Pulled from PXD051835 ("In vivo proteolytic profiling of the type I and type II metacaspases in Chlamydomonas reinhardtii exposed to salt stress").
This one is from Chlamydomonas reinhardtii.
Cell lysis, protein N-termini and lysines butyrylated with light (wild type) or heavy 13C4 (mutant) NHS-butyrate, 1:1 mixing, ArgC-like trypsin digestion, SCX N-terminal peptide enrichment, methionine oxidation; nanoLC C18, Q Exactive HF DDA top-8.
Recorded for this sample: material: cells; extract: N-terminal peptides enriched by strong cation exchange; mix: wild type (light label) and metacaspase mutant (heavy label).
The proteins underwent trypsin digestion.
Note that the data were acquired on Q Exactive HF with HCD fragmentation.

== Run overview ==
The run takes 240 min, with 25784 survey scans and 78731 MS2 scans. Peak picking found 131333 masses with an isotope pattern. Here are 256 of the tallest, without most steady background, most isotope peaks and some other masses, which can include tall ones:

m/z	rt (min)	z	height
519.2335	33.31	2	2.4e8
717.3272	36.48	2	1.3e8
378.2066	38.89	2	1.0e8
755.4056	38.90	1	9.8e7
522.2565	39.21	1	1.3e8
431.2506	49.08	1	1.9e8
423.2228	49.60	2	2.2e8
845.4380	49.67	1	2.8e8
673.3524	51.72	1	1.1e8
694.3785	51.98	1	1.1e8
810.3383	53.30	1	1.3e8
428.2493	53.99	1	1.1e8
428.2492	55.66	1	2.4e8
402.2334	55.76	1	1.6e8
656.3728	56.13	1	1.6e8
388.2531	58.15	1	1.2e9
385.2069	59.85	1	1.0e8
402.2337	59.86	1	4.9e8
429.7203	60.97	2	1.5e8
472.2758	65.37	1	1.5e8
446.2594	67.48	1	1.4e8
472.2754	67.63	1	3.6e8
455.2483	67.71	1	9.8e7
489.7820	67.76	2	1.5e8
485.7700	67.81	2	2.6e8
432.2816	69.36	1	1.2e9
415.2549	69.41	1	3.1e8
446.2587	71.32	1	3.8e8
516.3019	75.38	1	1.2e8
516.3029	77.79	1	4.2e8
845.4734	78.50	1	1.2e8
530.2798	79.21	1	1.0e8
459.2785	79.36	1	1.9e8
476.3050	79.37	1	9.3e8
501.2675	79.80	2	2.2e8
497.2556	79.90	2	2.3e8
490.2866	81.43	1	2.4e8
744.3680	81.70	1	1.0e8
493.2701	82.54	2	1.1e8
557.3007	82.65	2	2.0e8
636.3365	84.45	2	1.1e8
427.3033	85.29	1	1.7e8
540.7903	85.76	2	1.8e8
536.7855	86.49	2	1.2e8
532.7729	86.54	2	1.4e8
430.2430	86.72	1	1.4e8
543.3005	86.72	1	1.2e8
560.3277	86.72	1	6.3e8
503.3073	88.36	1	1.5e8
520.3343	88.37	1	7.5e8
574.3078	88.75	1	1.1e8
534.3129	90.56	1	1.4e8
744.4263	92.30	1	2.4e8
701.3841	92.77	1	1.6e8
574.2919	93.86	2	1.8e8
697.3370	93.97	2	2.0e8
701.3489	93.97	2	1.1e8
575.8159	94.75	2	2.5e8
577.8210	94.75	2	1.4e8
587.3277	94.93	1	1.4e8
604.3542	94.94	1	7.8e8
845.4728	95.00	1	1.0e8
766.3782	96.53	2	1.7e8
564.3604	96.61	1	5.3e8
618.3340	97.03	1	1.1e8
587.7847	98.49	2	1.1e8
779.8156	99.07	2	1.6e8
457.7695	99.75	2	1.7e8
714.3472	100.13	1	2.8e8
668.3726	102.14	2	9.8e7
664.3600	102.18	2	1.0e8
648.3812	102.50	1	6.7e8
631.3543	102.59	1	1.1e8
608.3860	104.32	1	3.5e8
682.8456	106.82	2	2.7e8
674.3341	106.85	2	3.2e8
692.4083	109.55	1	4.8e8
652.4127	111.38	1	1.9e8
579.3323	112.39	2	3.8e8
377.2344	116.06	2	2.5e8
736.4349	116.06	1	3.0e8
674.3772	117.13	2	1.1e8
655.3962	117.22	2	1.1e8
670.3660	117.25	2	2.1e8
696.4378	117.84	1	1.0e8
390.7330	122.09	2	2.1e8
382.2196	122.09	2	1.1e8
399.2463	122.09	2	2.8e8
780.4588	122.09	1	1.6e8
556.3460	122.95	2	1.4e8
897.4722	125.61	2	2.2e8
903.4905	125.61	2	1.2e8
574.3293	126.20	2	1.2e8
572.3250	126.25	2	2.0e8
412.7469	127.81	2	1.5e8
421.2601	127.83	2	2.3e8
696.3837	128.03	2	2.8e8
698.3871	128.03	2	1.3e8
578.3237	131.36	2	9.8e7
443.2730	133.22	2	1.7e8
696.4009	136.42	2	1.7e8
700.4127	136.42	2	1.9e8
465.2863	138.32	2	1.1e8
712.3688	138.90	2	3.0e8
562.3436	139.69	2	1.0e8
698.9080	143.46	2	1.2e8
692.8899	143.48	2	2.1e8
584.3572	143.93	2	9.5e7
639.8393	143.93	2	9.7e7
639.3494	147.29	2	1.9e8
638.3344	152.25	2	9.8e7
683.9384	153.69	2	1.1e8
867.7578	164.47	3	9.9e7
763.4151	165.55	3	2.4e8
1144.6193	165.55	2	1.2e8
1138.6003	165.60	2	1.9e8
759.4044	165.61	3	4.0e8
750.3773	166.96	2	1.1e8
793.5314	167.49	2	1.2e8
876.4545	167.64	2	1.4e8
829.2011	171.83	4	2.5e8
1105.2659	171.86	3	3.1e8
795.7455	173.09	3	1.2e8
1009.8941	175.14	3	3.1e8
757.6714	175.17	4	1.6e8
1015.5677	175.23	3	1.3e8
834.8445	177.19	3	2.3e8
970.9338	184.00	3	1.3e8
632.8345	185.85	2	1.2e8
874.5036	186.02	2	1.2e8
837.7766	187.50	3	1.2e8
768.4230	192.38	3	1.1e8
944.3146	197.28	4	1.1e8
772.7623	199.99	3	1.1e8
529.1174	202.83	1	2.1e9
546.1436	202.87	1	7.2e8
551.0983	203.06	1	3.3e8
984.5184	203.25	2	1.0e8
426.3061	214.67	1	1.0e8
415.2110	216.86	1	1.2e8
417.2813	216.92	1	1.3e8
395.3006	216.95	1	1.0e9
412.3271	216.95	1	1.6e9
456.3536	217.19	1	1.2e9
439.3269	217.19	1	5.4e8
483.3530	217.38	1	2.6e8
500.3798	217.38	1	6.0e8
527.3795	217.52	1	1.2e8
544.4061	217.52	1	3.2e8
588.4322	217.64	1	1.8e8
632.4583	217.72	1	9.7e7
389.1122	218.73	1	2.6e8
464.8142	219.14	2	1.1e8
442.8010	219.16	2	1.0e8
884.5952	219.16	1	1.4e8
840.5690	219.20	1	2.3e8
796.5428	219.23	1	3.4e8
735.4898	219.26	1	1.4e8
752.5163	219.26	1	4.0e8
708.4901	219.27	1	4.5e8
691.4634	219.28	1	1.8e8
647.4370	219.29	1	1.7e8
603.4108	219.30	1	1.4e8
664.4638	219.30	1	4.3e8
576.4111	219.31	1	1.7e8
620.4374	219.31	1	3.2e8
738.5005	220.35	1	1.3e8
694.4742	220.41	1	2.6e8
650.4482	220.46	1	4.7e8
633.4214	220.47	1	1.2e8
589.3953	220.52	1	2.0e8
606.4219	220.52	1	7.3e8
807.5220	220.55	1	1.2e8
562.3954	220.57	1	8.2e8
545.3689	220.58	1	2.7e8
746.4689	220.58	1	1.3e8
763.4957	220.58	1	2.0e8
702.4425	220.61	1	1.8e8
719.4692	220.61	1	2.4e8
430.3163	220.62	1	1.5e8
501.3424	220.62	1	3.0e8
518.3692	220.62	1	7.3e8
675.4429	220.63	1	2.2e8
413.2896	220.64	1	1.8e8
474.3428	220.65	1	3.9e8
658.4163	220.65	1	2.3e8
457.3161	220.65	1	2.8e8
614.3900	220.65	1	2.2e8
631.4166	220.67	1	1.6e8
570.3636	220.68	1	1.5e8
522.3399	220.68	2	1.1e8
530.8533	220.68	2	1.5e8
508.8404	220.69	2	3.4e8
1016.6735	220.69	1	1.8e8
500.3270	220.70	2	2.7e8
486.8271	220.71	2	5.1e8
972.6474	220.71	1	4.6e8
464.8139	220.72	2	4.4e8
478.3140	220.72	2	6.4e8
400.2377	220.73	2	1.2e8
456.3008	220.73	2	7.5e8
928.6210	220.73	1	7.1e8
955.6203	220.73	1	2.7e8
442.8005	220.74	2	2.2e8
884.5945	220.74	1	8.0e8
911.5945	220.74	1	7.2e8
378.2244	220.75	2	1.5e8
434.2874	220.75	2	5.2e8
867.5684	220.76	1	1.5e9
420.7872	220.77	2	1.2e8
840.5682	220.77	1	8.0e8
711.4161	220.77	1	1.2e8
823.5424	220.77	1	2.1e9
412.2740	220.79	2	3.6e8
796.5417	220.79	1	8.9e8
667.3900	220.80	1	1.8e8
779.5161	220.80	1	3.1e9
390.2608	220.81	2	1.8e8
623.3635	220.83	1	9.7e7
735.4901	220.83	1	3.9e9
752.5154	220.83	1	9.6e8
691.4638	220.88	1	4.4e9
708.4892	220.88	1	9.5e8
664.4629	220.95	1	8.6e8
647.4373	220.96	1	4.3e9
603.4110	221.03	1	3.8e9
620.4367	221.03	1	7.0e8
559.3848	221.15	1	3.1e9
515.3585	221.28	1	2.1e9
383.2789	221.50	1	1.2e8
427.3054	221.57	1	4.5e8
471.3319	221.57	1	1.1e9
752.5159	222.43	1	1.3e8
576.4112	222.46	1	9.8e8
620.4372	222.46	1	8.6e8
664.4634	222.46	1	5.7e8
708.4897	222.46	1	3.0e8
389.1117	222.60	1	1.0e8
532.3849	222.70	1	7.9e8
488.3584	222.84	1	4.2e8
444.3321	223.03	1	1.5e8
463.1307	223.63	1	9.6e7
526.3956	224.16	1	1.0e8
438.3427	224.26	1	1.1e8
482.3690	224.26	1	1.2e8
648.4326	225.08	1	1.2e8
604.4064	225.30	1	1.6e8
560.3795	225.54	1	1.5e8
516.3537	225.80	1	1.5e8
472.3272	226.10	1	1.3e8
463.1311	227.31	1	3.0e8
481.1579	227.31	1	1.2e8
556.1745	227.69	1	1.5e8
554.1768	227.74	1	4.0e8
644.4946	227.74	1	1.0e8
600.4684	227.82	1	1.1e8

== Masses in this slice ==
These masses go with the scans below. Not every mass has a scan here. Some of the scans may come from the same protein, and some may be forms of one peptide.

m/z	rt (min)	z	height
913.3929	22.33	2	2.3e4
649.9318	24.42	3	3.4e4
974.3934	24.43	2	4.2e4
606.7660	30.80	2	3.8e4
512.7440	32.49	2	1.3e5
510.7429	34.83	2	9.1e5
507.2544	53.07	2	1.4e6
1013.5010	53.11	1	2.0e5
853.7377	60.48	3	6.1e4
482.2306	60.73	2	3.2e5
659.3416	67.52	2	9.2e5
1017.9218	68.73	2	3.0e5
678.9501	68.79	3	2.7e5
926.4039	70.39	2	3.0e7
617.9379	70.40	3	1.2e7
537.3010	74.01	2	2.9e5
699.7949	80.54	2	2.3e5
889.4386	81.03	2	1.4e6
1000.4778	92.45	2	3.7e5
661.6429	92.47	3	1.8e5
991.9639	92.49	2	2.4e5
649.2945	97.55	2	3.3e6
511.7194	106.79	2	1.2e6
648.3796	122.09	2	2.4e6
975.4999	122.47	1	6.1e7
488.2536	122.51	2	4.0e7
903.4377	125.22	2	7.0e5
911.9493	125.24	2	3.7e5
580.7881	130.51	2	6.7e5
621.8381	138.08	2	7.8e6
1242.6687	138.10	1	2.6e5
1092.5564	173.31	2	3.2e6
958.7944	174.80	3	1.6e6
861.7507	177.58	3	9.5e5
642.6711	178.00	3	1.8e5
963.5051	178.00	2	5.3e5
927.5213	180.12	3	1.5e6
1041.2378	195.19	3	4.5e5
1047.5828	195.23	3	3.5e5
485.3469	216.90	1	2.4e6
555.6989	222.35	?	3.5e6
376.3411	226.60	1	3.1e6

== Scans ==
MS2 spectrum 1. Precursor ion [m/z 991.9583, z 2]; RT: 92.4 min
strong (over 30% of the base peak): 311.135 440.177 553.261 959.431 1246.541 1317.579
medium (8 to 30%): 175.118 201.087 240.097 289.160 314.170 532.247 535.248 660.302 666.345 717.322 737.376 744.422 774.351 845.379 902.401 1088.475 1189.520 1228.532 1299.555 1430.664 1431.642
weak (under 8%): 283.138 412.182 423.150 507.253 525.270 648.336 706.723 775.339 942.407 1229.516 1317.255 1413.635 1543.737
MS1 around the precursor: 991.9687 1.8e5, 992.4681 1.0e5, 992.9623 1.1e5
Hits:
* [Gln->pyro-Glu]-QQAELLAGTEGGAGGGAGGEGGR | 0.99
Protein: Uncharacterized protein (CHLRE_03g189605v5, A0A2K3DY83)
Peak annotations: 175.118 -> y1 | 201.087 -> int(AE) | 240.097 -> b2 | 283.138 -> a3 | 289.160 -> y3 | 311.135 -> b3 | 314.170 -> int(AEL) | 412.182 -> a4 | 423.150 -> b4-NH3 | 440.177 -> b4 | 525.270 -> a5 | 532.247 -> y6 | 535.248 -> b5-H2O | 553.261 -> b5 | 648.336 -> b6-H2O | 660.302 -> y8 | 666.345 -> b6 | 717.322 -> y9 | 737.376 -> b7 | 774.351 -> y10 | 845.379 -> y11 | 902.401 -> y12 | 942.407 -> y13-NH3 | 959.431 -> y13 | 1088.475 -> y14 | 1189.520 -> y15 | 1228.532 -> y16-H2O | 1229.516 -> y16-NH3 | 1246.541 -> y16 | 1299.555 -> y17-H2O | 1317.579 -> y17 | 1413.635 -> y18-NH3 | 1430.664 -> y18 | 1543.737 -> y19

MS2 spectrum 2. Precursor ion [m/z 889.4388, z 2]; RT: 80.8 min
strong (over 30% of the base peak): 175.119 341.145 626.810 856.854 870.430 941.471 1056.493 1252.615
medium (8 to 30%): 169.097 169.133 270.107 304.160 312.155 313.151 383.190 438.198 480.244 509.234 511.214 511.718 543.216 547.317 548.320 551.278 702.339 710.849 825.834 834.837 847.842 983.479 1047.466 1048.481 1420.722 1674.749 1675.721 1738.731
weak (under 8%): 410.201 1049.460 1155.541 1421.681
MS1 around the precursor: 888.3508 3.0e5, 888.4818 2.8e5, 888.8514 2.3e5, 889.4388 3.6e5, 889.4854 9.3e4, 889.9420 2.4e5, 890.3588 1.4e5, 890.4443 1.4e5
Hits:
* QSAAPAPVDAPAPTAEER | 0.99
Protein: RNA-binding protein NOB1 (CHLRE_01g031750v5, A0A2K3E6R8)
Peak annotations: 169.097 -> int(AP) | 175.119 -> y1 | 270.107 -> b3-NH3 | 304.160 -> y2 | 312.155 -> int(PVD) | 341.145 -> b4-NH3 | 383.190 -> int(APVD) | 438.198 -> b5-NH3 | 480.244 -> int(PAPVD) | 509.234 -> b6-NH3 | 551.278 -> int(PAPVDA) | 626.810 -> y12^2+ | 702.339 -> y6 | 710.849 -> y14^2+ | 870.430 -> y8 | 941.471 -> y9 | 1056.493 -> y10 | 1252.615 -> y12

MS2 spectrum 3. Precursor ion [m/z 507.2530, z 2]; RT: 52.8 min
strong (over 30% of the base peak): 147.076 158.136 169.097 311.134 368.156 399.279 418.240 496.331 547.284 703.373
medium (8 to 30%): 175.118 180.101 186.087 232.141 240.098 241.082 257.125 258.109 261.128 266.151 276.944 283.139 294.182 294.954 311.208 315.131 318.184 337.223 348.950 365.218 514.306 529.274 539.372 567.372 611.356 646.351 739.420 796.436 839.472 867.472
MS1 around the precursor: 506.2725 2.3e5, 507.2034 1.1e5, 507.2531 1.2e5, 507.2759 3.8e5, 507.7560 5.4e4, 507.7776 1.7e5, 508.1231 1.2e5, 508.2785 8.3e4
Hits:
* [Gln->pyro-Glu]-QAGAGVESVGR | 0.99
Protein: Serine hydrolase domain-containing protein (CHLRE_11g467682v5, A0A2K3D7P5)
Peak annotations: 175.118 -> y1 | 186.087 -> int(GAG) | 232.141 -> y2 | 240.098 -> b3 | 257.125 -> int(AGAG) | 283.139 -> a4 | 311.134 -> b4 | 368.156 -> b5 | 418.240 -> y4 | 529.274 -> y5-H2O | 547.284 -> y5 | 646.351 -> y6 | 703.373 -> y7

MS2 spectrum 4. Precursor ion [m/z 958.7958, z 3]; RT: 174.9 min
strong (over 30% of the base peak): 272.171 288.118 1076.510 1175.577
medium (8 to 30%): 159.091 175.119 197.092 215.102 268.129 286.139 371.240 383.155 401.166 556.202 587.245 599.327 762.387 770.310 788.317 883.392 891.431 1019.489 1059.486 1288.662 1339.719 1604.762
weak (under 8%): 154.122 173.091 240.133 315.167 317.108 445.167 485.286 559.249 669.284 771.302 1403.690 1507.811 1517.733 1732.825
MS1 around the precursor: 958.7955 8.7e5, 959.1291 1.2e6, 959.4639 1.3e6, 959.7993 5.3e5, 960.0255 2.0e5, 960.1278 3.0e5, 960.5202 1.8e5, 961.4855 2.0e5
Hits:
* [Acetyl]-ATADWNSLLQQSNDLVGQEYNNVPR | 0.99
Protein: Nuclear pore protein (CHLRE_17g717800v5, A0A2K3CQ27)
Peak annotations: 159.091 -> W immonium | 173.091 -> int(TA) | 175.119 -> y1 | 197.092 -> b2-H2O | 215.102 -> b2 | 268.129 -> b3-H2O | 272.171 -> y2 | 286.139 -> b3 | 288.118 -> int(TAD) | 315.167 -> int(NSL) | 317.108 -> int(SND) | 371.240 -> y3 | 383.155 -> b4-H2O | 401.166 -> b4 | 445.167 -> int(QSND) | 485.286 -> y4 | 559.249 -> a5 | 587.245 -> b5 | 599.327 -> y5 | 762.387 -> y6 | 770.310 -> b7-H2O | 788.317 -> b7 | 883.392 -> b8-H2O | 891.431 -> y7 | 1019.489 -> y8 | 1059.486 -> y9-NH3 | 1076.510 -> y9 | 1175.577 -> y10 | 1288.662 -> y11 | 1403.690 -> y12 | 1517.733 -> y13 | 1604.762 -> y14 | 1732.825 -> y15

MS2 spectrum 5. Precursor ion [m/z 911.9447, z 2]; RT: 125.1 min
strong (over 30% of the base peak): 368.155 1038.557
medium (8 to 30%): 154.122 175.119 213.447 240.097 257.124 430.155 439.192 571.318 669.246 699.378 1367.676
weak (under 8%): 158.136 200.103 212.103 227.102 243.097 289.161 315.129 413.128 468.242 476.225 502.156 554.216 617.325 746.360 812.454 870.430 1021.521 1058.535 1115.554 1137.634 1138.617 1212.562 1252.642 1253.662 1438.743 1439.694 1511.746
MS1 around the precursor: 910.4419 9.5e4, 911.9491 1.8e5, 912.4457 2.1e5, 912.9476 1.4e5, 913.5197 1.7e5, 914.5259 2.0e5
Hits:
* ANAQADDVPELQPLADR | 0.98
Protein: 20 kDa chaperonin, chloroplastic (CHLRE_12g505850v5, A8IJY7)
Peak annotations: 175.119 -> y1 | 200.103 -> int(AQ) | 227.102 -> int(PE) | 240.097 -> b3-NH3 | 257.124 -> b3 | 315.129 -> int(QAD) | 368.155 -> b4-NH3 | 430.155 -> int(QADD) | 439.192 -> b5-NH3 | 468.242 -> int(PELQ) | 554.216 -> b6-NH3 | 571.318 -> y5 | 669.246 -> b7-NH3 | 699.378 -> y6 | 812.454 -> y7 | 1021.521 -> y9-NH3 | 1038.557 -> y9 | 1137.634 -> y10 | 1252.642 -> y11 | 1367.676 -> y12

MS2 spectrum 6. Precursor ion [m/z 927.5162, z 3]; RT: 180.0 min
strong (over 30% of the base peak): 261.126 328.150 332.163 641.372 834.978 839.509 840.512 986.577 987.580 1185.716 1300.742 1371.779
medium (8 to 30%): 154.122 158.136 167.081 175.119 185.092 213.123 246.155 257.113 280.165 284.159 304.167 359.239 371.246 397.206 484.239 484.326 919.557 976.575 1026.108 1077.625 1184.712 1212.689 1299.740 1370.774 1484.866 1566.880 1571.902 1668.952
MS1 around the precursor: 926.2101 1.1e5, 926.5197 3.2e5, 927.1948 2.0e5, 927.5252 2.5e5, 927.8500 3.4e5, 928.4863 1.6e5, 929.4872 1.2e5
Hits: not identified

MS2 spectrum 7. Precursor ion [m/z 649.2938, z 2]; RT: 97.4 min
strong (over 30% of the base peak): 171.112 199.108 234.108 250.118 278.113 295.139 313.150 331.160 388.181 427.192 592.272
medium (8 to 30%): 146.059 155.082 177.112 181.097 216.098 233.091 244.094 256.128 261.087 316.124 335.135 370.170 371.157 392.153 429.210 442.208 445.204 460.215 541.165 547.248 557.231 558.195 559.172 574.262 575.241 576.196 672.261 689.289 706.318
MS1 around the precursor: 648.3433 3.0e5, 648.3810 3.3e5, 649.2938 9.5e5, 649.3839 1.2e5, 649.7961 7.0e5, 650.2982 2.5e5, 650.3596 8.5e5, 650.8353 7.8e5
Hits:
* NYGGSNIFGGPTN | 0.99
Protein: Uncharacterized protein (CHLRE_08g367550v5, A0A2K3DGZ5)
Peak annotations: 155.082 -> int(GP) | 171.112 -> int(PT-CO) | 181.097 -> int(PT-H2O) | 199.108 -> int(PT) | 216.098 -> y2-H2O | 234.108 -> y2 | 250.118 -> a2 | 256.128 -> int(GPT) | 261.087 -> b2-NH3 | 278.113 -> b2 | 313.150 -> y3-H2O | 316.124 -> int(GGSN) | 331.160 -> y3 | 335.135 -> b3 | 370.170 -> y4-H2O | 371.157 -> y4-NH3 | 388.181 -> y4 | 392.153 -> b4 | 427.192 -> y5-H2O | 445.204 -> y5 | 574.262 -> y6-H2O | 575.241 -> y6-NH3 | 592.272 -> y6 | 689.289 -> b7-NH3 | 706.318 -> b7

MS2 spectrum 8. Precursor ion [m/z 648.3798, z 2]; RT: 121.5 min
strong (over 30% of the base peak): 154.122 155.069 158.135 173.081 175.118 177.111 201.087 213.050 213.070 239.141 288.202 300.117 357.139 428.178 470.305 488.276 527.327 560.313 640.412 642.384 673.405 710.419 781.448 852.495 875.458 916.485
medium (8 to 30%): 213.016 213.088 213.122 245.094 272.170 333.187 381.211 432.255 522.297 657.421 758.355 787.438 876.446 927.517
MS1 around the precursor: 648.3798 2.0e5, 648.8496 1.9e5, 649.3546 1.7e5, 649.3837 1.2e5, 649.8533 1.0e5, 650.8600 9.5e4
Hits: no peptide assigned

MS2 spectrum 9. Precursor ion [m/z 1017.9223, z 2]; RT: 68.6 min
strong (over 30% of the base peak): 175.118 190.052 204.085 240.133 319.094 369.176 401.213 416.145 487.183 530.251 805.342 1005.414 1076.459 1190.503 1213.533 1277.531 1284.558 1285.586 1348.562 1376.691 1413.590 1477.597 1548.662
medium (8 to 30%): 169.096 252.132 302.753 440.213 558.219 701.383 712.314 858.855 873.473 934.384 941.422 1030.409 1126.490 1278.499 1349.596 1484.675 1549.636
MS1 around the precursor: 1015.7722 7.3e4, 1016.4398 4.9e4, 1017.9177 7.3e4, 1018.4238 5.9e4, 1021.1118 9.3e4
Hits:
* [Acetyl]-M[Oxidation]EPAAEASNAAEQM[Oxidation]EPER | 0.99
Protein: Uncharacterized protein (CHLRE_10g463700v5, A0A2K3DC35)
Peak annotations: 169.096 -> int(PA) | 175.118 -> y1 | 190.052 -> b1 | 240.133 -> int(PAA) | 319.094 -> b2 | 369.176 -> int(EPAA) | 401.213 -> y3 | 416.145 -> b3 | 440.213 -> int(PAAEA) | 487.183 -> b4 | 530.251 -> y4 | 558.219 -> b5 | 805.342 -> y6 | 934.384 -> y7 | 941.422 -> y8-CH4SO | 1005.414 -> y8 | 1030.409 -> b10 | 1076.459 -> y9 | 1190.503 -> y10 | 1213.533 -> y11-CH4SO | 1277.531 -> y11 | 1348.562 -> y12 | 1477.597 -> y13 | 1548.662 -> y14

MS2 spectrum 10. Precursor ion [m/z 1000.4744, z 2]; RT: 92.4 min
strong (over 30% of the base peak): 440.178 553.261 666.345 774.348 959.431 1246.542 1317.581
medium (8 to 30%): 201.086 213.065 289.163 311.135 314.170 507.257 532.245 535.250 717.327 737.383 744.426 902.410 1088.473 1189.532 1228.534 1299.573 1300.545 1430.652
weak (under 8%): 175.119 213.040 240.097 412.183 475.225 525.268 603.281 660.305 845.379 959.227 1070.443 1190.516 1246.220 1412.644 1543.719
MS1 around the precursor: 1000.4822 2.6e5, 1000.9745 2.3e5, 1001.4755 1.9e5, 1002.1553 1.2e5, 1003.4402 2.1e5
Compared with scan 1, this peptide measures about 17.03 Da heavier. Recurring here: scan 1's y11, y12, y13, y14, y15, y16, y17 and y18.
Hits:
* QQAELLAGTEGGAGGGAGGEGGR | 0.99
Protein: Uncharacterized protein (CHLRE_03g189605v5, A0A2K3DY83)
Peak annotations: 175.119 -> y1 | 201.086 -> int(AE) | 240.097 -> b2-NH3 | 289.163 -> y3 | 311.135 -> b3-NH3 | 314.170 -> int(AEL) | 440.178 -> b4-NH3 | 475.225 -> y5 | 532.245 -> y6 | 553.261 -> b5-NH3 | 603.281 -> y7 | 660.305 -> y8 | 666.345 -> b6-NH3 | 717.327 -> y9 | 737.383 -> b7-NH3 | 774.348 -> y10 | 845.379 -> y11 | 902.410 -> y12 | 959.431 -> y13 | 1088.473 -> y14 | 1189.532 -> y15 | 1228.534 -> y16-H2O | 1246.542 -> y16 | 1299.573 -> y17-H2O | 1300.545 -> y17-NH3 | 1317.581 -> y17 | 1412.644 -> y18-H2O | 1430.652 -> y18

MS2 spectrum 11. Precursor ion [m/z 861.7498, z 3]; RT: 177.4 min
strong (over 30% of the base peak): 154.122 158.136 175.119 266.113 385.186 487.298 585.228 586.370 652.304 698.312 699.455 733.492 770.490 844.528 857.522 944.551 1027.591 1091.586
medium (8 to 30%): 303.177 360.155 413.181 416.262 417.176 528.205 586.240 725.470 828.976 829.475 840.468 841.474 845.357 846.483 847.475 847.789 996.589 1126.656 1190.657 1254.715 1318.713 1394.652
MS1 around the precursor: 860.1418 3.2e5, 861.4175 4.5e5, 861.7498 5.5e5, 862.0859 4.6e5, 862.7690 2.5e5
Hits:
* QGPFDGLMGFSQGAVM[Oxidation]SSALVALQR | 0.90
Protein: Serine hydrolase domain-containing protein (CHLRE_11g467682v5, A0A2K3D7P5)
Peak annotations: 175.119 -> y1 | 266.113 -> b3-NH3 | 303.177 -> y2 | 360.155 -> int(PFD) | 413.181 -> b4-NH3 | 416.262 -> y3 | 417.176 -> int(GPFD) | 487.298 -> y4 | 528.205 -> b5-NH3 | 585.228 -> b6-NH3 | 586.370 -> y5 | 698.312 -> b7-NH3 | 699.455 -> y6 | 770.490 -> y7 | 857.522 -> y8 | 944.551 -> y9 | 1027.591 -> y10-CH4SO | 1091.586 -> y10 | 1126.656 -> y11-CH4SO | 1190.657 -> y11 | 1254.715 -> y13-CH4SO | 1318.713 -> y13

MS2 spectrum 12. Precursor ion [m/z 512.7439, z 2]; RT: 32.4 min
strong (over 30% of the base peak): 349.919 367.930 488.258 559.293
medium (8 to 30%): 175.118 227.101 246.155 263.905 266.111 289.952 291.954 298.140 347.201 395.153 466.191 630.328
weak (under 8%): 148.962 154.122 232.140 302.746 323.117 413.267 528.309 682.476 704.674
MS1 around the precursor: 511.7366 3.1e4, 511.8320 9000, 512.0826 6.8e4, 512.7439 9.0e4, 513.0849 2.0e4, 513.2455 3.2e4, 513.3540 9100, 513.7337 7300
Hits:
* [Gln->pyro-Glu]-QGPEAAGAGAGR | 0.99
Protein: Non-specific serine/threonine protein kinase (CHLRE_12g486350v5, A0A2K3D2F6)
Peak annotations: 175.118 -> y1 | 232.140 -> y2 | 266.111 -> b3 | 298.140 -> int(PEA) | 395.153 -> b4 | 466.191 -> b5 | 488.258 -> y6 | 559.293 -> y7 | 630.328 -> y8

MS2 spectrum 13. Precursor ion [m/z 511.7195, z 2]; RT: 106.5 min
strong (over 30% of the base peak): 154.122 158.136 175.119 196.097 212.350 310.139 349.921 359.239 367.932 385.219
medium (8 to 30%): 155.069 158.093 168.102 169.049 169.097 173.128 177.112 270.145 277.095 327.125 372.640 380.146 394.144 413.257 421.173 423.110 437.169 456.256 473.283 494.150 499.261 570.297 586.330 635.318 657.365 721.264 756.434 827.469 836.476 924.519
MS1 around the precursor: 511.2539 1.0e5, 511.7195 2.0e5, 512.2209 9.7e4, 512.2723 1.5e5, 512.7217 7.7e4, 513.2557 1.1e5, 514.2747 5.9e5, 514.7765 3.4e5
Hits: unassigned

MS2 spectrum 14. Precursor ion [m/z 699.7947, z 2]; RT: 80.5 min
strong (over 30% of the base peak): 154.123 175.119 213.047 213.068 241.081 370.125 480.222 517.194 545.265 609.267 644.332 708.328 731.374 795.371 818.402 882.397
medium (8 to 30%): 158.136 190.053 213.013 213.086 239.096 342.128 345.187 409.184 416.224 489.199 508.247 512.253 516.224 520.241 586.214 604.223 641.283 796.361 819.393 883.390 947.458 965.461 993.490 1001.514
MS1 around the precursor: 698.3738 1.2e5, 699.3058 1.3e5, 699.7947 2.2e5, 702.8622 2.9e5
Hits:
* [Gln->pyro-Glu]-QEEFSSVEASM[Oxidation]R | 0.99
Protein: RNA-binding S4 domain-containing protein (CHLRE_12g502950v5, A0A2K3D354)
Peak annotations: 175.119 -> y1 | 213.086 -> a2 | 241.081 -> b2 | 342.128 -> a3 | 345.187 -> y3-CH4SO | 370.125 -> b3 | 409.184 -> y3 | 416.224 -> y4-CH4SO | 480.222 -> y4 | 489.199 -> a4 | 517.194 -> b4 | 545.265 -> y5-CH4SO | 586.214 -> b5-H2O | 604.223 -> b5 | 609.267 -> y5 | 644.332 -> y6-CH4SO | 708.328 -> y6 | 795.371 -> y7 | 818.402 -> y8-CH4SO | 882.397 -> y8 | 965.461 -> y9-CH4SO

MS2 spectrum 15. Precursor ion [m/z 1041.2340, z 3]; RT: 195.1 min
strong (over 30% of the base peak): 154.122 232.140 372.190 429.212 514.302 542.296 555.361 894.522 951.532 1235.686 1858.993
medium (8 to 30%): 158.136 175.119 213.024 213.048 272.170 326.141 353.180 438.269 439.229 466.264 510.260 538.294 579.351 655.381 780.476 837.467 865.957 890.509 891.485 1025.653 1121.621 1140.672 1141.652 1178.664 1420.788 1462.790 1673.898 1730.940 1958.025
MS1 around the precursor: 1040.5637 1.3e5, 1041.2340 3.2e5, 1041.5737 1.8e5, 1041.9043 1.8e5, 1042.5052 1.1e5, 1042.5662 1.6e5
Hits:
* [Gln->pyro-Glu]-QLFGLIAPNNLVGAGPGGGGLGGGLGGGPQPLIGR | 0.99
Protein: Nuclear pore protein (CHLRE_17g717800v5, A0A2K3CQ27)
Peak annotations: 175.119 -> y1 | 232.140 -> y2 | 372.190 -> b3 | 429.212 -> b4 | 439.229 -> int(PNNL) | 514.302 -> a5 | 538.294 -> int(PNNLV) | 542.296 -> b5 | 555.361 -> y5 | 655.381 -> b6 | 780.476 -> y7 | 837.467 -> y20^2+ | 865.957 -> y21^2+ | 894.522 -> y9 | 951.532 -> y10 | 1121.621 -> y12 | 1178.664 -> y13 | 1235.686 -> y14 | 1462.790 -> y17 | 1673.898 -> y20 | 1730.940 -> y21 | 1858.993 -> y23 | 1958.025 -> y24

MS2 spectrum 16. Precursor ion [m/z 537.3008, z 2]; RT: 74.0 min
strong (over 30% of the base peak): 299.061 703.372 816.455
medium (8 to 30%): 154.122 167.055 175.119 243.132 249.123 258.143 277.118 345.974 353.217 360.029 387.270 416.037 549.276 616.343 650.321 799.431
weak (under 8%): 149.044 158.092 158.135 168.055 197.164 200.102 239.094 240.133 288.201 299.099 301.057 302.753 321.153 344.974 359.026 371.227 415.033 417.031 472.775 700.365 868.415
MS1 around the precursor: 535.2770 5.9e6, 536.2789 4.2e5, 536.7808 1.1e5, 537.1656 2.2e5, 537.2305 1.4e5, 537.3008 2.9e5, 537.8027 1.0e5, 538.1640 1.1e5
Hits:
* [Acetyl]-SKISNDVLR | 0.98
Protein: Large ribosomal subunit protein uL1 (RPL10A, Q9SW75)
Peak annotations: 158.092 -> y1-NH3 | 175.119 -> y1 | 240.133 -> b2-H2O | 258.143 -> b2 | 288.201 -> y2 | 353.217 -> b3-H2O | 371.227 -> b3 | 387.270 -> y3 | 472.775 -> y8^2+ | 616.343 -> y5 | 703.372 -> y6 | 799.431 -> y7-NH3 | 816.455 -> y7

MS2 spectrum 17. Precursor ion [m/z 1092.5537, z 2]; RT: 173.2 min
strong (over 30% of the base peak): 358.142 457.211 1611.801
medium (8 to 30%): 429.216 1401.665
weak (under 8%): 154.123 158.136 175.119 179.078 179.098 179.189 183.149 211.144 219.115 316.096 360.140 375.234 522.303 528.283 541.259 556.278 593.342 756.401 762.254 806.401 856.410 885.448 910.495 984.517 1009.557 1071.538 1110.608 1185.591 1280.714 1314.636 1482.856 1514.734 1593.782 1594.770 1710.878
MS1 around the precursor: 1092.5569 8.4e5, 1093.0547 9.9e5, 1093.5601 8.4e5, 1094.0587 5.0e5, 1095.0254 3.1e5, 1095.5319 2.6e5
Hits:
* QVM[Oxidation]VVPISENSVEYAFTVR | 0.99
Protein: threonine--tRNA ligase (CHLRE_06g273300v5, A0A2K3DNH7)
Peak annotations: 175.119 -> y1 | 183.149 -> int(PI-CO) | 211.144 -> int(PI) | 358.142 -> b3-NH3 | 375.234 -> y3 | 457.211 -> b4-NH3 | 522.303 -> y4 | 541.259 -> int(PISEN) | 556.278 -> b5-NH3 | 593.342 -> y5 | 756.401 -> y6 | 806.401 -> y14^2+ | 885.448 -> y7 | 984.517 -> y8 | 1071.538 -> y9 | 1185.591 -> y10 | 1314.636 -> y11 | 1401.665 -> y12 | 1514.734 -> y13 | 1593.782 -> y14-H2O | 1594.770 -> y14-NH3 | 1611.801 -> y14 | 1710.878 -> y15

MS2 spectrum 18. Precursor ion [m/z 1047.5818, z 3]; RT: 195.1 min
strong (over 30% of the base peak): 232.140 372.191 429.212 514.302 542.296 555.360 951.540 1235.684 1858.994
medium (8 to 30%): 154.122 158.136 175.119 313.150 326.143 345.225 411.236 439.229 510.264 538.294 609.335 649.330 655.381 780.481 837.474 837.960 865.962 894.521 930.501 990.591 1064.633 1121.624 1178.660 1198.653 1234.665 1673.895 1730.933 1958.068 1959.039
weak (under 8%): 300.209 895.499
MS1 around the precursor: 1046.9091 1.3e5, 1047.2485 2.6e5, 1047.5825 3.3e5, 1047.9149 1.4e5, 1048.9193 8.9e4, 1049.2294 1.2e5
Hits:
* QLFGLIAPNNLVGAGPGGGGLGGGLGGGPQPLIGR isolated at M+2 | 0.70
* Q[Deamidated]LFGLIAPNNLVGAGPGGGGLGGGLGGGPQPLIGR isolated at M+1 | 0.10
Protein: Nuclear pore protein (CHLRE_17g717800v5, A0A2K3CQ27), if the peptide is right
Peak annotations for the first candidate: 175.119 -> y1 | 232.140 -> y2 | 345.225 -> y3 | 372.191 -> b3-NH3 | 429.212 -> b4-NH3 | 439.229 -> int(PNNL) | 542.296 -> b5-NH3 | 555.360 -> y5 | 655.381 -> b6-NH3 | 780.481 -> y7 | 837.474 -> y20^2+ | 865.962 -> y21^2+ | 894.521 -> y9 | 951.540 -> y10 | 1064.633 -> y11 | 1121.624 -> y12 | 1178.660 -> y13 | 1198.653 -> y28^2+ | 1235.684 -> y14 | 1673.895 -> y20 | 1730.933 -> y21 | 1858.994 -> y23 | 1958.068 -> y24

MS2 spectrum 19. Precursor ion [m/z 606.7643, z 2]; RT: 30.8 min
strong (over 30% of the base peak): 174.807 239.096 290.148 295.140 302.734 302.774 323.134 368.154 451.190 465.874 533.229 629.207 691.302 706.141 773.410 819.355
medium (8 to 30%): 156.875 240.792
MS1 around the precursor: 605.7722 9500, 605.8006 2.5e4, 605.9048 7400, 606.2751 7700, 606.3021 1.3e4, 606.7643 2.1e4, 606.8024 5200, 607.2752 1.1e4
Hits:
* [Gln->pyro-Glu]-QGPGAGASAGADDR | 0.90
Protein: Uncharacterized protein (CHLRE_07g329861v5, A0A2K3DJT7)
Peak annotations: 290.148 -> y2 | 295.140 -> a4 | 323.134 -> b4 | 451.190 -> b6 | 533.229 -> y5 | 691.302 -> y7 | 819.355 -> y9

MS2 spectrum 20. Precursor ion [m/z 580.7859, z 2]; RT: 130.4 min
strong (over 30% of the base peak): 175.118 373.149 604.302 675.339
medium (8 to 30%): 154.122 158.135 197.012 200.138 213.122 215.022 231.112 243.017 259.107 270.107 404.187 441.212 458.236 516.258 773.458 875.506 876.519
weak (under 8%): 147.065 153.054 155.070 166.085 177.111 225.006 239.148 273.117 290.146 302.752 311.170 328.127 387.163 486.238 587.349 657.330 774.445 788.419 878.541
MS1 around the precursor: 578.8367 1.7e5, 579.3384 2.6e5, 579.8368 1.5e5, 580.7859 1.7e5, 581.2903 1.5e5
Hits:
* [Gln->pyro-Glu]-QFNIASLNDR | 0.99
Protein: Uncharacterized protein (CHLRE_17g739550v5, A8IR01)
Peak annotations: 175.118 -> y1 | 231.112 -> a2 | 259.107 -> b2 | 273.117 -> y2-NH3 | 290.146 -> y2 | 373.149 -> b3 | 387.163 -> y3-NH3 | 404.187 -> y3 | 458.236 -> a4 | 486.238 -> b4 | 604.302 -> y5 | 657.330 -> y6-H2O | 675.339 -> y6 | 788.419 -> y7

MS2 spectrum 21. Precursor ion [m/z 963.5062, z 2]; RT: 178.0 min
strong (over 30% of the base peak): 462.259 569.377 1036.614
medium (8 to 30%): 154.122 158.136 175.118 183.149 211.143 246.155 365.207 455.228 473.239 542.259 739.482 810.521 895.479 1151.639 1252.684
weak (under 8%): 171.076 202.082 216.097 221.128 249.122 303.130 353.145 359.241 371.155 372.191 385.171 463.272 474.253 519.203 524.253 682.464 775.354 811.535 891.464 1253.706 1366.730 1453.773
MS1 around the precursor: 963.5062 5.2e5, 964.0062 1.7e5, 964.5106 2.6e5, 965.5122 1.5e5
Hits:
* [Gln->pyro-Glu]-QLFTSNTDPEAGLPLLAR | 0.99
Protein: Uncharacterized protein (CHLRE_16g692050v5, A8JBG7)
Peak annotations: 175.118 -> y1 | 183.149 -> int(LP-CO) | 202.082 -> int(SN) | 211.143 -> int(LP) | 216.097 -> int(NT) | 221.128 -> int(FT-CO) | 246.155 -> y2 | 249.122 -> int(FT) | 303.130 -> int(TSN) | 359.241 -> y3 | 372.191 -> b3 | 455.228 -> b4-H2O | 473.239 -> b4 | 542.259 -> b5-H2O | 569.377 -> y5 | 682.464 -> y6 | 739.482 -> y7 | 775.354 -> b7 | 810.521 -> y8 | 1036.614 -> y10 | 1151.639 -> y11 | 1252.684 -> y12 | 1366.730 -> y13 | 1453.773 -> y14

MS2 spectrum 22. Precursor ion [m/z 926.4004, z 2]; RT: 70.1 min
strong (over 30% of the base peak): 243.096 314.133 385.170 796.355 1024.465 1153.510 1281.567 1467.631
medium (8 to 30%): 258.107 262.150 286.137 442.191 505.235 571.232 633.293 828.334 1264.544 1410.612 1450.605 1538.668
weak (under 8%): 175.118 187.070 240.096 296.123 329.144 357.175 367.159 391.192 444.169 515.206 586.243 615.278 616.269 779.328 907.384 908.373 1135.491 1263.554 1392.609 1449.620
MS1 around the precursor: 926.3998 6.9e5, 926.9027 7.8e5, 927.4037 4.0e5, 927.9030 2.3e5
Hits:
* [Acetyl]-AEAAGEQEVEYQNESR | 0.99
Protein: Uncharacterized protein (CHLRE_17g706600v5, A0A2K3CPA4)
Peak annotations: 175.118 -> y1 | 187.070 -> int(GE) | 240.096 -> int(EQ-H2O) | 243.096 -> b2 | 258.107 -> int(EQ) | 262.150 -> y2 | 286.137 -> a3 | 296.123 -> b3-H2O | 314.133 -> b3 | 329.144 -> int(EAAG) | 357.175 -> a4 | 367.159 -> b4-H2O | 385.170 -> b4 | 391.192 -> y3 | 442.191 -> b5 | 444.169 -> int(GEQE) | 505.235 -> y4 | 571.232 -> b6 | 615.278 -> y5-H2O | 616.269 -> y5-NH3 | 633.293 -> y5 | 779.328 -> y6-NH3 | 796.355 -> y6 | 828.334 -> b8 | 907.384 -> y7-H2O | 908.373 -> y7-NH3 | 1024.465 -> y8 | 1135.491 -> y9-H2O | 1153.510 -> y9 | 1263.554 -> y10-H2O | 1264.544 -> y10-NH3 | 1281.567 -> y10 | 1392.609 -> y11-H2O | 1410.612 -> y11 | 1449.620 -> y12-H2O | 1450.605 -> y12-NH3 | 1467.631 -> y12 | 1538.668 -> y13

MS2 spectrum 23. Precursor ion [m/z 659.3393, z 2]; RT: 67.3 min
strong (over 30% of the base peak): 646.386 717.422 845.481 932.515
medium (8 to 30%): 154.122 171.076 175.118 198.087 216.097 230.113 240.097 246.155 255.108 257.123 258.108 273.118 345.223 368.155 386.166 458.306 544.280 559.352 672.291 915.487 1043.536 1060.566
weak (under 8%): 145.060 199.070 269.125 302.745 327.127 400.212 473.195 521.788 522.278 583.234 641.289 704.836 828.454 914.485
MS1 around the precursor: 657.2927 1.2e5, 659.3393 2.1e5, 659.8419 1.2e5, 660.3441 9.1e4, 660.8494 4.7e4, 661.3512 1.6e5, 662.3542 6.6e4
Hits:
* [Acetyl]-AGSQSQASTLVAR | 0.99
Protein: Protein transport protein Sec61 subunit beta (SEC61B, A8I6P9)
Peak annotations: 145.060 -> int(GS) | 171.076 -> b2 | 175.118 -> y1 | 198.087 -> int(SQ-H2O) | 216.097 -> int(SQ) | 230.113 -> a3 | 240.097 -> b3-H2O | 246.155 -> y2 | 255.108 -> int(GSQ-H2O) | 258.108 -> b3 | 273.118 -> int(GSQ) | 345.223 -> y3 | 368.155 -> b4-H2O | 386.166 -> b4 | 458.306 -> y4 | 473.195 -> b5 | 521.788 -> y10-H2O^2+ | 522.278 -> y10-NH3^2+ | 559.352 -> y5 | 646.386 -> y6 | 672.291 -> b7 | 717.422 -> y7 | 828.454 -> y8-NH3 | 845.481 -> y8 | 915.487 -> y9-NH3 | 932.515 -> y9 | 1043.536 -> y10-NH3 | 1060.566 -> y10

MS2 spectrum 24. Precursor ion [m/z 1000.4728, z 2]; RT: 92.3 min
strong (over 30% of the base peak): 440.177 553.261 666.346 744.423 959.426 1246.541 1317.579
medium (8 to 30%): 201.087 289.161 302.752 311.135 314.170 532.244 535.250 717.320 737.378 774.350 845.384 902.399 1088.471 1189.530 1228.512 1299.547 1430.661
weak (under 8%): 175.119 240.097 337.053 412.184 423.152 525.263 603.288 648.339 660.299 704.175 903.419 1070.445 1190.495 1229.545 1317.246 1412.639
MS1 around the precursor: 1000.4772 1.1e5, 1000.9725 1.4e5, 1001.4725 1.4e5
The same precursor as scan 10 and at about the same time. Recurring here: scan 10's y11, y12, y13, y14, y15, y16, y17 and y18.
Hits:
* QQAELLAGTEGGAGGGAGGEGGR | 0.99
Protein: Uncharacterized protein (CHLRE_03g189605v5, A0A2K3DY83)
Peak annotations: 175.119 -> y1 | 201.087 -> int(AE) | 240.097 -> b2-NH3 | 289.161 -> y3 | 311.135 -> b3-NH3 | 314.170 -> int(AEL) | 440.177 -> b4-NH3 | 532.244 -> y6 | 553.261 -> b5-NH3 | 603.288 -> y7 | 660.299 -> y8 | 666.346 -> b6-NH3 | 717.320 -> y9 | 737.378 -> b7-NH3 | 774.350 -> y10 | 845.384 -> y11 | 902.399 -> y12 | 959.426 -> y13 | 1070.445 -> y14-H2O | 1088.471 -> y14 | 1189.530 -> y15 | 1228.512 -> y16-H2O | 1246.541 -> y16 | 1317.579 -> y17 | 1412.639 -> y18-H2O | 1430.661 -> y18

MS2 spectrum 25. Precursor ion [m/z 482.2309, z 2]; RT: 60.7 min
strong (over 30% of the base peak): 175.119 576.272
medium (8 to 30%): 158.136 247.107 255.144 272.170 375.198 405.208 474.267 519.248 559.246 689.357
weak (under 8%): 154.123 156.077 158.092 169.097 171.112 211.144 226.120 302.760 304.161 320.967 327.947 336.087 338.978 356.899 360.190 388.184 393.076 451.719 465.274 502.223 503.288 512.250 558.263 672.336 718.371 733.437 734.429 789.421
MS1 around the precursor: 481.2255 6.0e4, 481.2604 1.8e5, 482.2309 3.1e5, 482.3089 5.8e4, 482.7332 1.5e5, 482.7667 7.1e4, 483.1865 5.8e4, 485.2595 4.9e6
Hits:
* [Gln->pyro-Glu]-QYLGNTER | 0.99
Protein: BZIP domain-containing protein (CHLRE_16g653300v5, A0A2K3CSZ7)
Peak annotations: 158.092 -> y1-NH3 | 171.112 -> int(LG) | 175.119 -> y1 | 247.107 -> a2 | 304.161 -> y2 | 360.190 -> a3 | 388.184 -> b3 | 405.208 -> y3 | 502.223 -> y4-NH3 | 519.248 -> y4 | 558.263 -> y5-H2O | 559.246 -> b5 | 576.272 -> y5 | 672.336 -> y6-NH3 | 689.357 -> y6

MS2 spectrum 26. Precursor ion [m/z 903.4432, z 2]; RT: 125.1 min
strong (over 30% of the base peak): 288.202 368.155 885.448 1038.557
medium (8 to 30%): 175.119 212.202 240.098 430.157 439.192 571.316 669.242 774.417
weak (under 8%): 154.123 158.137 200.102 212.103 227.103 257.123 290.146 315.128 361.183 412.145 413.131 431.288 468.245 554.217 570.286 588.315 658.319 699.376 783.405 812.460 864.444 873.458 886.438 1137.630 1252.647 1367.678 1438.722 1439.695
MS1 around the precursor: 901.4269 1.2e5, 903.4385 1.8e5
Against scan 5, the neutral mass is about 17.00 Da lighter. Recurring here: scan 5's y1, y5, y6, y7, y9, y10, y11 and y12.
Hits:
* AN[Ammonia-loss]AQADDVPELQPLADR | 0.65
* ANAQ[Ammonia-loss]ADDVPELQPLADR | 0.10
Protein: 20 kDa chaperonin, chloroplastic (CHLRE_12g505850v5, A8IJY7), if the peptide is right
Peak annotations for the first candidate: 175.119 -> y1 | 200.102 -> int(AQ) | 212.103 -> a3 | 227.103 -> int(PE) | 240.098 -> b3 | 290.146 -> y2 | 315.128 -> int(QAD) | 361.183 -> y3 | 368.155 -> b4 | 430.157 -> int(QADD) | 439.192 -> b5 | 468.245 -> int(PELQ) | 554.217 -> b6 | 571.316 -> y5 | 669.242 -> b7 | 699.376 -> y6 | 812.460 -> y7 | 1038.557 -> y9 | 1137.630 -> y10 | 1252.647 -> y11 | 1367.678 -> y12 | 1438.722 -> y13

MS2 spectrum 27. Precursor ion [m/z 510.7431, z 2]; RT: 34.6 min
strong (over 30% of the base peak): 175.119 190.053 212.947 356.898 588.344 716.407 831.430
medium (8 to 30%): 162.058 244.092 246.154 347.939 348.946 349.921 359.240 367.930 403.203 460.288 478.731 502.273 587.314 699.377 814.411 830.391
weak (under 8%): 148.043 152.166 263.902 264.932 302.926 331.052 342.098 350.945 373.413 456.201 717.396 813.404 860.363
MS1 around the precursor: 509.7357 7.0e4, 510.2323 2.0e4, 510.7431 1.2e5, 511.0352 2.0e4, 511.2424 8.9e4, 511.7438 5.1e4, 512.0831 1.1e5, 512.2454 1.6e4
Hits:
* [Acetyl]-M[Oxidation]DQQTIAR | 0.99
Protein: Uncharacterized protein (CHLRE_06g270600v5, A0A2K3DNA3)
Peak annotations: 162.058 -> a1 | 175.119 -> y1 | 190.053 -> b1 | 244.092 -> int(DQ) | 246.154 -> y2 | 359.240 -> y3 | 460.288 -> y4 | 588.344 -> y5 | 699.377 -> y6-NH3 | 716.407 -> y6 | 814.411 -> y7-NH3 | 831.430 -> y7

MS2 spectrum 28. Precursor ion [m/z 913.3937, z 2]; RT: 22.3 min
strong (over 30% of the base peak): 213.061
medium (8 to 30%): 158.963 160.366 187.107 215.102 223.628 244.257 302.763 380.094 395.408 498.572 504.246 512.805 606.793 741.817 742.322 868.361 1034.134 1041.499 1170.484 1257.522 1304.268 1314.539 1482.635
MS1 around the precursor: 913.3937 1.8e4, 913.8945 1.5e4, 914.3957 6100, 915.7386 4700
Hits:
* DVEPAGSSGSAGSSGSSSSGR | 0.90
Protein: Methyltransferase type 11 domain-containing protein (CHLRE_07g342550v5, A0A2K3DKI9)
Peak annotations: 187.107 -> a2 | 215.102 -> b2 | 741.817 -> y18^2+ | 742.322 -> y18^2+ isotope | 868.361 -> y10 | 1170.484 -> y14 | 1257.522 -> y15 | 1314.539 -> y16 | 1482.635 -> y18

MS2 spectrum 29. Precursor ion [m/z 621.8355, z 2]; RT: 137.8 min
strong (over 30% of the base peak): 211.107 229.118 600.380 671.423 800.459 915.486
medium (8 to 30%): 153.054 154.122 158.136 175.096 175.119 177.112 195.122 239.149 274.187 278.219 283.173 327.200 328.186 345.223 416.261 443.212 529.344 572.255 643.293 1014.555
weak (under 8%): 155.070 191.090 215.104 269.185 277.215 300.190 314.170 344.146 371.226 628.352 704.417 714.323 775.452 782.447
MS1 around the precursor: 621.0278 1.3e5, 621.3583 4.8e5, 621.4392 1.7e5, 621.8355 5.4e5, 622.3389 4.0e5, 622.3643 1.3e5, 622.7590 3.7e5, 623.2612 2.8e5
Hits:
* [Acetyl]-SVVDEAALAAVR | 0.99
Protein: Ubiquitin carboxyl-terminal hydrolase (CHLRE_02g080350v5, A0A2K3E0J5)
Peak annotations: 175.119 -> y1 | 211.107 -> b2-H2O | 215.104 -> int(VD) | 229.118 -> b2 | 274.187 -> y2 | 300.190 -> a3 | 314.170 -> int(VVD) | 327.200 -> int(AALA) | 328.186 -> b3 | 344.146 -> int(VDE) | 345.223 -> y3 | 416.261 -> y4 | 443.212 -> b4 | 529.344 -> y5 | 572.255 -> b5 | 600.380 -> y6 | 643.293 -> b6 | 671.423 -> y7 | 714.323 -> b7 | 782.447 -> y8-H2O | 800.459 -> y8 | 915.486 -> y9 | 1014.555 -> y10

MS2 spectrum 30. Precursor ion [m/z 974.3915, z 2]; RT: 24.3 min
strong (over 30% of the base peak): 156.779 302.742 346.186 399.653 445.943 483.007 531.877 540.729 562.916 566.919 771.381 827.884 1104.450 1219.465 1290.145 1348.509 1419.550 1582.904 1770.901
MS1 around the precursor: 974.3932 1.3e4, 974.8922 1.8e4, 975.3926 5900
Hits:
* AAEEQAEDQEEEQDNGR | 0.90
Protein: Uncharacterized protein (CHLRE_17g718650v5, A0A2K3CQ53)
Peak annotations: 346.186 -> y3 | 1104.450 -> y9 | 1219.465 -> y10 | 1348.509 -> y11 | 1419.550 -> y12

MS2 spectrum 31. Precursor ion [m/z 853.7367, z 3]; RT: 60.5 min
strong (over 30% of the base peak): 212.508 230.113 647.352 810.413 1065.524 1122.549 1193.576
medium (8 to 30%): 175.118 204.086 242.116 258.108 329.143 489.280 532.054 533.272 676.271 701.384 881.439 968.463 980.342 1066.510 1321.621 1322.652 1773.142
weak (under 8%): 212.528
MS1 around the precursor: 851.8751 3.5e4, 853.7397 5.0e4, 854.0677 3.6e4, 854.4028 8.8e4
Hits:
* STSATTTTTSGNGAGAAGPSAYGTVQSR | 0.90
Protein: non-specific serine/threonine protein kinase (CHLRE_12g544400v5, A0A2K3D6M8)
Peak annotations: 175.118 -> y1 | 258.108 -> b3-H2O | 329.143 -> b4-H2O | 489.280 -> y4 | 533.272 -> y10^2+ | 647.352 -> y6 | 810.413 -> y7 | 881.439 -> y8 | 968.463 -> y9 | 1065.524 -> y10 | 1122.549 -> y11 | 1193.576 -> y12 | 1321.621 -> y14

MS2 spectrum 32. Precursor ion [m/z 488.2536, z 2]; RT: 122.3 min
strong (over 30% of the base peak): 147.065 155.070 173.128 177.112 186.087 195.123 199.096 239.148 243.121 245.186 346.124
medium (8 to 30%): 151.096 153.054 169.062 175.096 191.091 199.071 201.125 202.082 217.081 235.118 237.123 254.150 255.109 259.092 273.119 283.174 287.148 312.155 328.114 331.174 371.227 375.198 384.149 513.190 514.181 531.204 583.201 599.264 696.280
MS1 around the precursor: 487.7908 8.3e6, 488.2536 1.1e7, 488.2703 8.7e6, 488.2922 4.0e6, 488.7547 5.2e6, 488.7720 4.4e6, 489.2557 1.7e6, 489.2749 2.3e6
Hits:
* ANSEELSLI | 0.98
Protein: Soluble inorganic pyrophosphatase 1, chloroplastic (ppa1, Q93Y52)
Peak annotations: 169.062 -> b2-NH3 | 186.087 -> b2 | 245.186 -> y2 | 255.109 -> b3-H2O | 273.119 -> b3 | 384.149 -> b4-H2O | 513.190 -> b5-H2O | 514.181 -> b5-NH3 | 531.204 -> b5

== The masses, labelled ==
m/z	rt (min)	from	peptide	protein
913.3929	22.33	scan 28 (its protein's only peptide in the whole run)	DVEPAGSSGSAGSSGSSSSGR	Methyltransferase type 11 domain-containing protein (A0A2K3DKI9) (rests on one peptide)
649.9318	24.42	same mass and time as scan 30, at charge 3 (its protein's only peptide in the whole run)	AAEEQAEDQEEEQDNGR	Uncharacterized protein (A0A2K3CQ53) (rests on one peptide)
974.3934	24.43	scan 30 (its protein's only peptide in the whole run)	AAEEQAEDQEEEQDNGR	Uncharacterized protein (A0A2K3CQ53) (rests on one peptide)
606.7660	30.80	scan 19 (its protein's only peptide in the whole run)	[Gln->pyro-Glu]-QGPGAGASAGADDR	Uncharacterized protein (A0A2K3DJT7) (rests on one peptide)
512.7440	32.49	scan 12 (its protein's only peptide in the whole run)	[Gln->pyro-Glu]-QGPEAAGAGAGR	Non-specific serine/threonine protein kinase (A0A2K3D2F6) (rests on one peptide)
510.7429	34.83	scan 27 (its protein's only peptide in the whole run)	[Acetyl]-M[Oxidation]DQQTIAR	Uncharacterized protein (A0A2K3DNA3) (rests on one peptide)
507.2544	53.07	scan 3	[Gln->pyro-Glu]-QAGAGVESVGR	Serine hydrolase domain-containing protein (A0A2K3D7P5)
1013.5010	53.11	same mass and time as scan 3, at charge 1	[Gln->pyro-Glu]-QAGAGVESVGR	Serine hydrolase domain-containing protein (A0A2K3D7P5)
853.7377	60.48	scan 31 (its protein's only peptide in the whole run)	STSATTTTTSGNGAGAAGPSAYGTVQSR	non-specific serine/threonine protein kinase (A0A2K3D6M8) (rests on one peptide)
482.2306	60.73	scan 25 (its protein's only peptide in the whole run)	[Gln->pyro-Glu]-QYLGNTER	BZIP domain-containing protein (A0A2K3CSZ7) (rests on one peptide)
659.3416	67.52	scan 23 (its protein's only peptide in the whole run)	[Acetyl]-AGSQSQASTLVAR	SEC61B (rests on one peptide)
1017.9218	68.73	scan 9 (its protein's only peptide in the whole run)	[Acetyl]-M[Oxidation]EPAAEASNAAEQM[Oxidation]EPER	Uncharacterized protein (A0A2K3DC35) (rests on one peptide)
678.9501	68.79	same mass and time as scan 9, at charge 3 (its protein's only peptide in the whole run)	[Acetyl]-M[Oxidation]EPAAEASNAAEQM[Oxidation]EPER	Uncharacterized protein (A0A2K3DC35) (rests on one peptide)
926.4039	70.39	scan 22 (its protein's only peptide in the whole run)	[Acetyl]-AEAAGEQEVEYQNESR	Uncharacterized protein (A0A2K3CPA4) (rests on one peptide)
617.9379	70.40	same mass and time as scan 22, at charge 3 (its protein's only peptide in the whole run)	[Acetyl]-AEAAGEQEVEYQNESR	Uncharacterized protein (A0A2K3CPA4) (rests on one peptide)
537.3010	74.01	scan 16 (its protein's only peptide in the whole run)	[Acetyl]-SKISNDVLR	RPL10A (rests on one peptide)
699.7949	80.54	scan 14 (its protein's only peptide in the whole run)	[Gln->pyro-Glu]-QEEFSSVEASM[Oxidation]R	RNA-binding S4 domain-containing protein (A0A2K3D354) (rests on one peptide)
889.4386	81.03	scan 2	QSAAPAPVDAPAPTAEER	RNA-binding protein NOB1 (A0A2K3E6R8)
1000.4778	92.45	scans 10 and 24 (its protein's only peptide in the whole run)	QQAELLAGTEGGAGGGAGGEGGR	Uncharacterized protein (A0A2K3DY83) (rests on one peptide)
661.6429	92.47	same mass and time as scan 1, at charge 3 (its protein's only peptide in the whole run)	[Gln->pyro-Glu]-QQAELLAGTEGGAGGGAGGEGGR	Uncharacterized protein (A0A2K3DY83) (rests on one peptide)
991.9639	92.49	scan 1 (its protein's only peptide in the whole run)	[Gln->pyro-Glu]-QQAELLAGTEGGAGGGAGGEGGR	Uncharacterized protein (A0A2K3DY83) (rests on one peptide)
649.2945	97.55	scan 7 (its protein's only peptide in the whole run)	NYGGSNIFGGPTN	Uncharacterized protein (A0A2K3DGZ5) (rests on one peptide)
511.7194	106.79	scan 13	unknown	-
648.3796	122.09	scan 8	unknown	-
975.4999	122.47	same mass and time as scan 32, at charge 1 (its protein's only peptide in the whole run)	ANSEELSLI	ppa1 (rests on one peptide)
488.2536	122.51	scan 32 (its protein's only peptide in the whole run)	ANSEELSLI	ppa1 (rests on one peptide)
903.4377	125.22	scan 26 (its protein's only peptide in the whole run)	AN[Ammonia-loss]AQADDVPELQPLADR (uncertain)	20 kDa chaperonin, chloroplastic (A8IJY7), if the peptide is right (rests on one peptide)
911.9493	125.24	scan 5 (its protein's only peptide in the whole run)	ANAQADDVPELQPLADR	20 kDa chaperonin, chloroplastic (A8IJY7) (rests on one peptide)
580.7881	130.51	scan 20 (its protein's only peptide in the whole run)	[Gln->pyro-Glu]-QFNIASLNDR	Uncharacterized protein (A8IR01) (rests on one peptide)
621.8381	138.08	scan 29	[Acetyl]-SVVDEAALAAVR	Ubiquitin carboxyl-terminal hydrolase (A0A2K3E0J5)
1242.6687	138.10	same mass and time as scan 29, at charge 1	[Acetyl]-SVVDEAALAAVR	Ubiquitin carboxyl-terminal hydrolase (A0A2K3E0J5)
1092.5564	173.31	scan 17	QVM[Oxidation]VVPISENSVEYAFTVR	threonine--tRNA ligase (A0A2K3DNH7)
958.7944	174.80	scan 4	[Acetyl]-ATADWNSLLQQSNDLVGQEYNNVPR	Nuclear pore protein (A0A2K3CQ27)
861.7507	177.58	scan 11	QGPFDGLMGFSQGAVM[Oxidation]SSALVALQR	Serine hydrolase domain-containing protein (A0A2K3D7P5)
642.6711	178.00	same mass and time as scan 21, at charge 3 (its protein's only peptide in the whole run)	[Gln->pyro-Glu]-QLFTSNTDPEAGLPLLAR	Uncharacterized protein (A8JBG7) (rests on one peptide)
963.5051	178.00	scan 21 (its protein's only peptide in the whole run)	[Gln->pyro-Glu]-QLFTSNTDPEAGLPLLAR	Uncharacterized protein (A8JBG7) (rests on one peptide)
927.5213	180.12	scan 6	unknown	-
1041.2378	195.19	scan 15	[Gln->pyro-Glu]-QLFGLIAPNNLVGAGPGGGGLGGGLGGGPQPLIGR	Nuclear pore protein (A0A2K3CQ27)
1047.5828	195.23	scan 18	QLFGLIAPNNLVGAGPGGGGLGGGLGGGPQPLIGR isolated at M+2 (uncertain)	Nuclear pore protein (A0A2K3CQ27), if the peptide is right
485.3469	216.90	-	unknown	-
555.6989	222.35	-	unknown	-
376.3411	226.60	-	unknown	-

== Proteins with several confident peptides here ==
- Scans 3 and 11: 2 peptides of Serine hydrolase domain-containing protein (CHLRE_11g467682v5, A0A2K3D7P5). These scans cover residues 110-134 and 333-343 of its 353 residues.
- Scans 4 and 15: 2 peptides of Nuclear pore protein (CHLRE_17g717800v5, A0A2K3CQ27). These scans cover residues 2-26 and 140-174 of its 952 residues. Scan 18 may belong here too.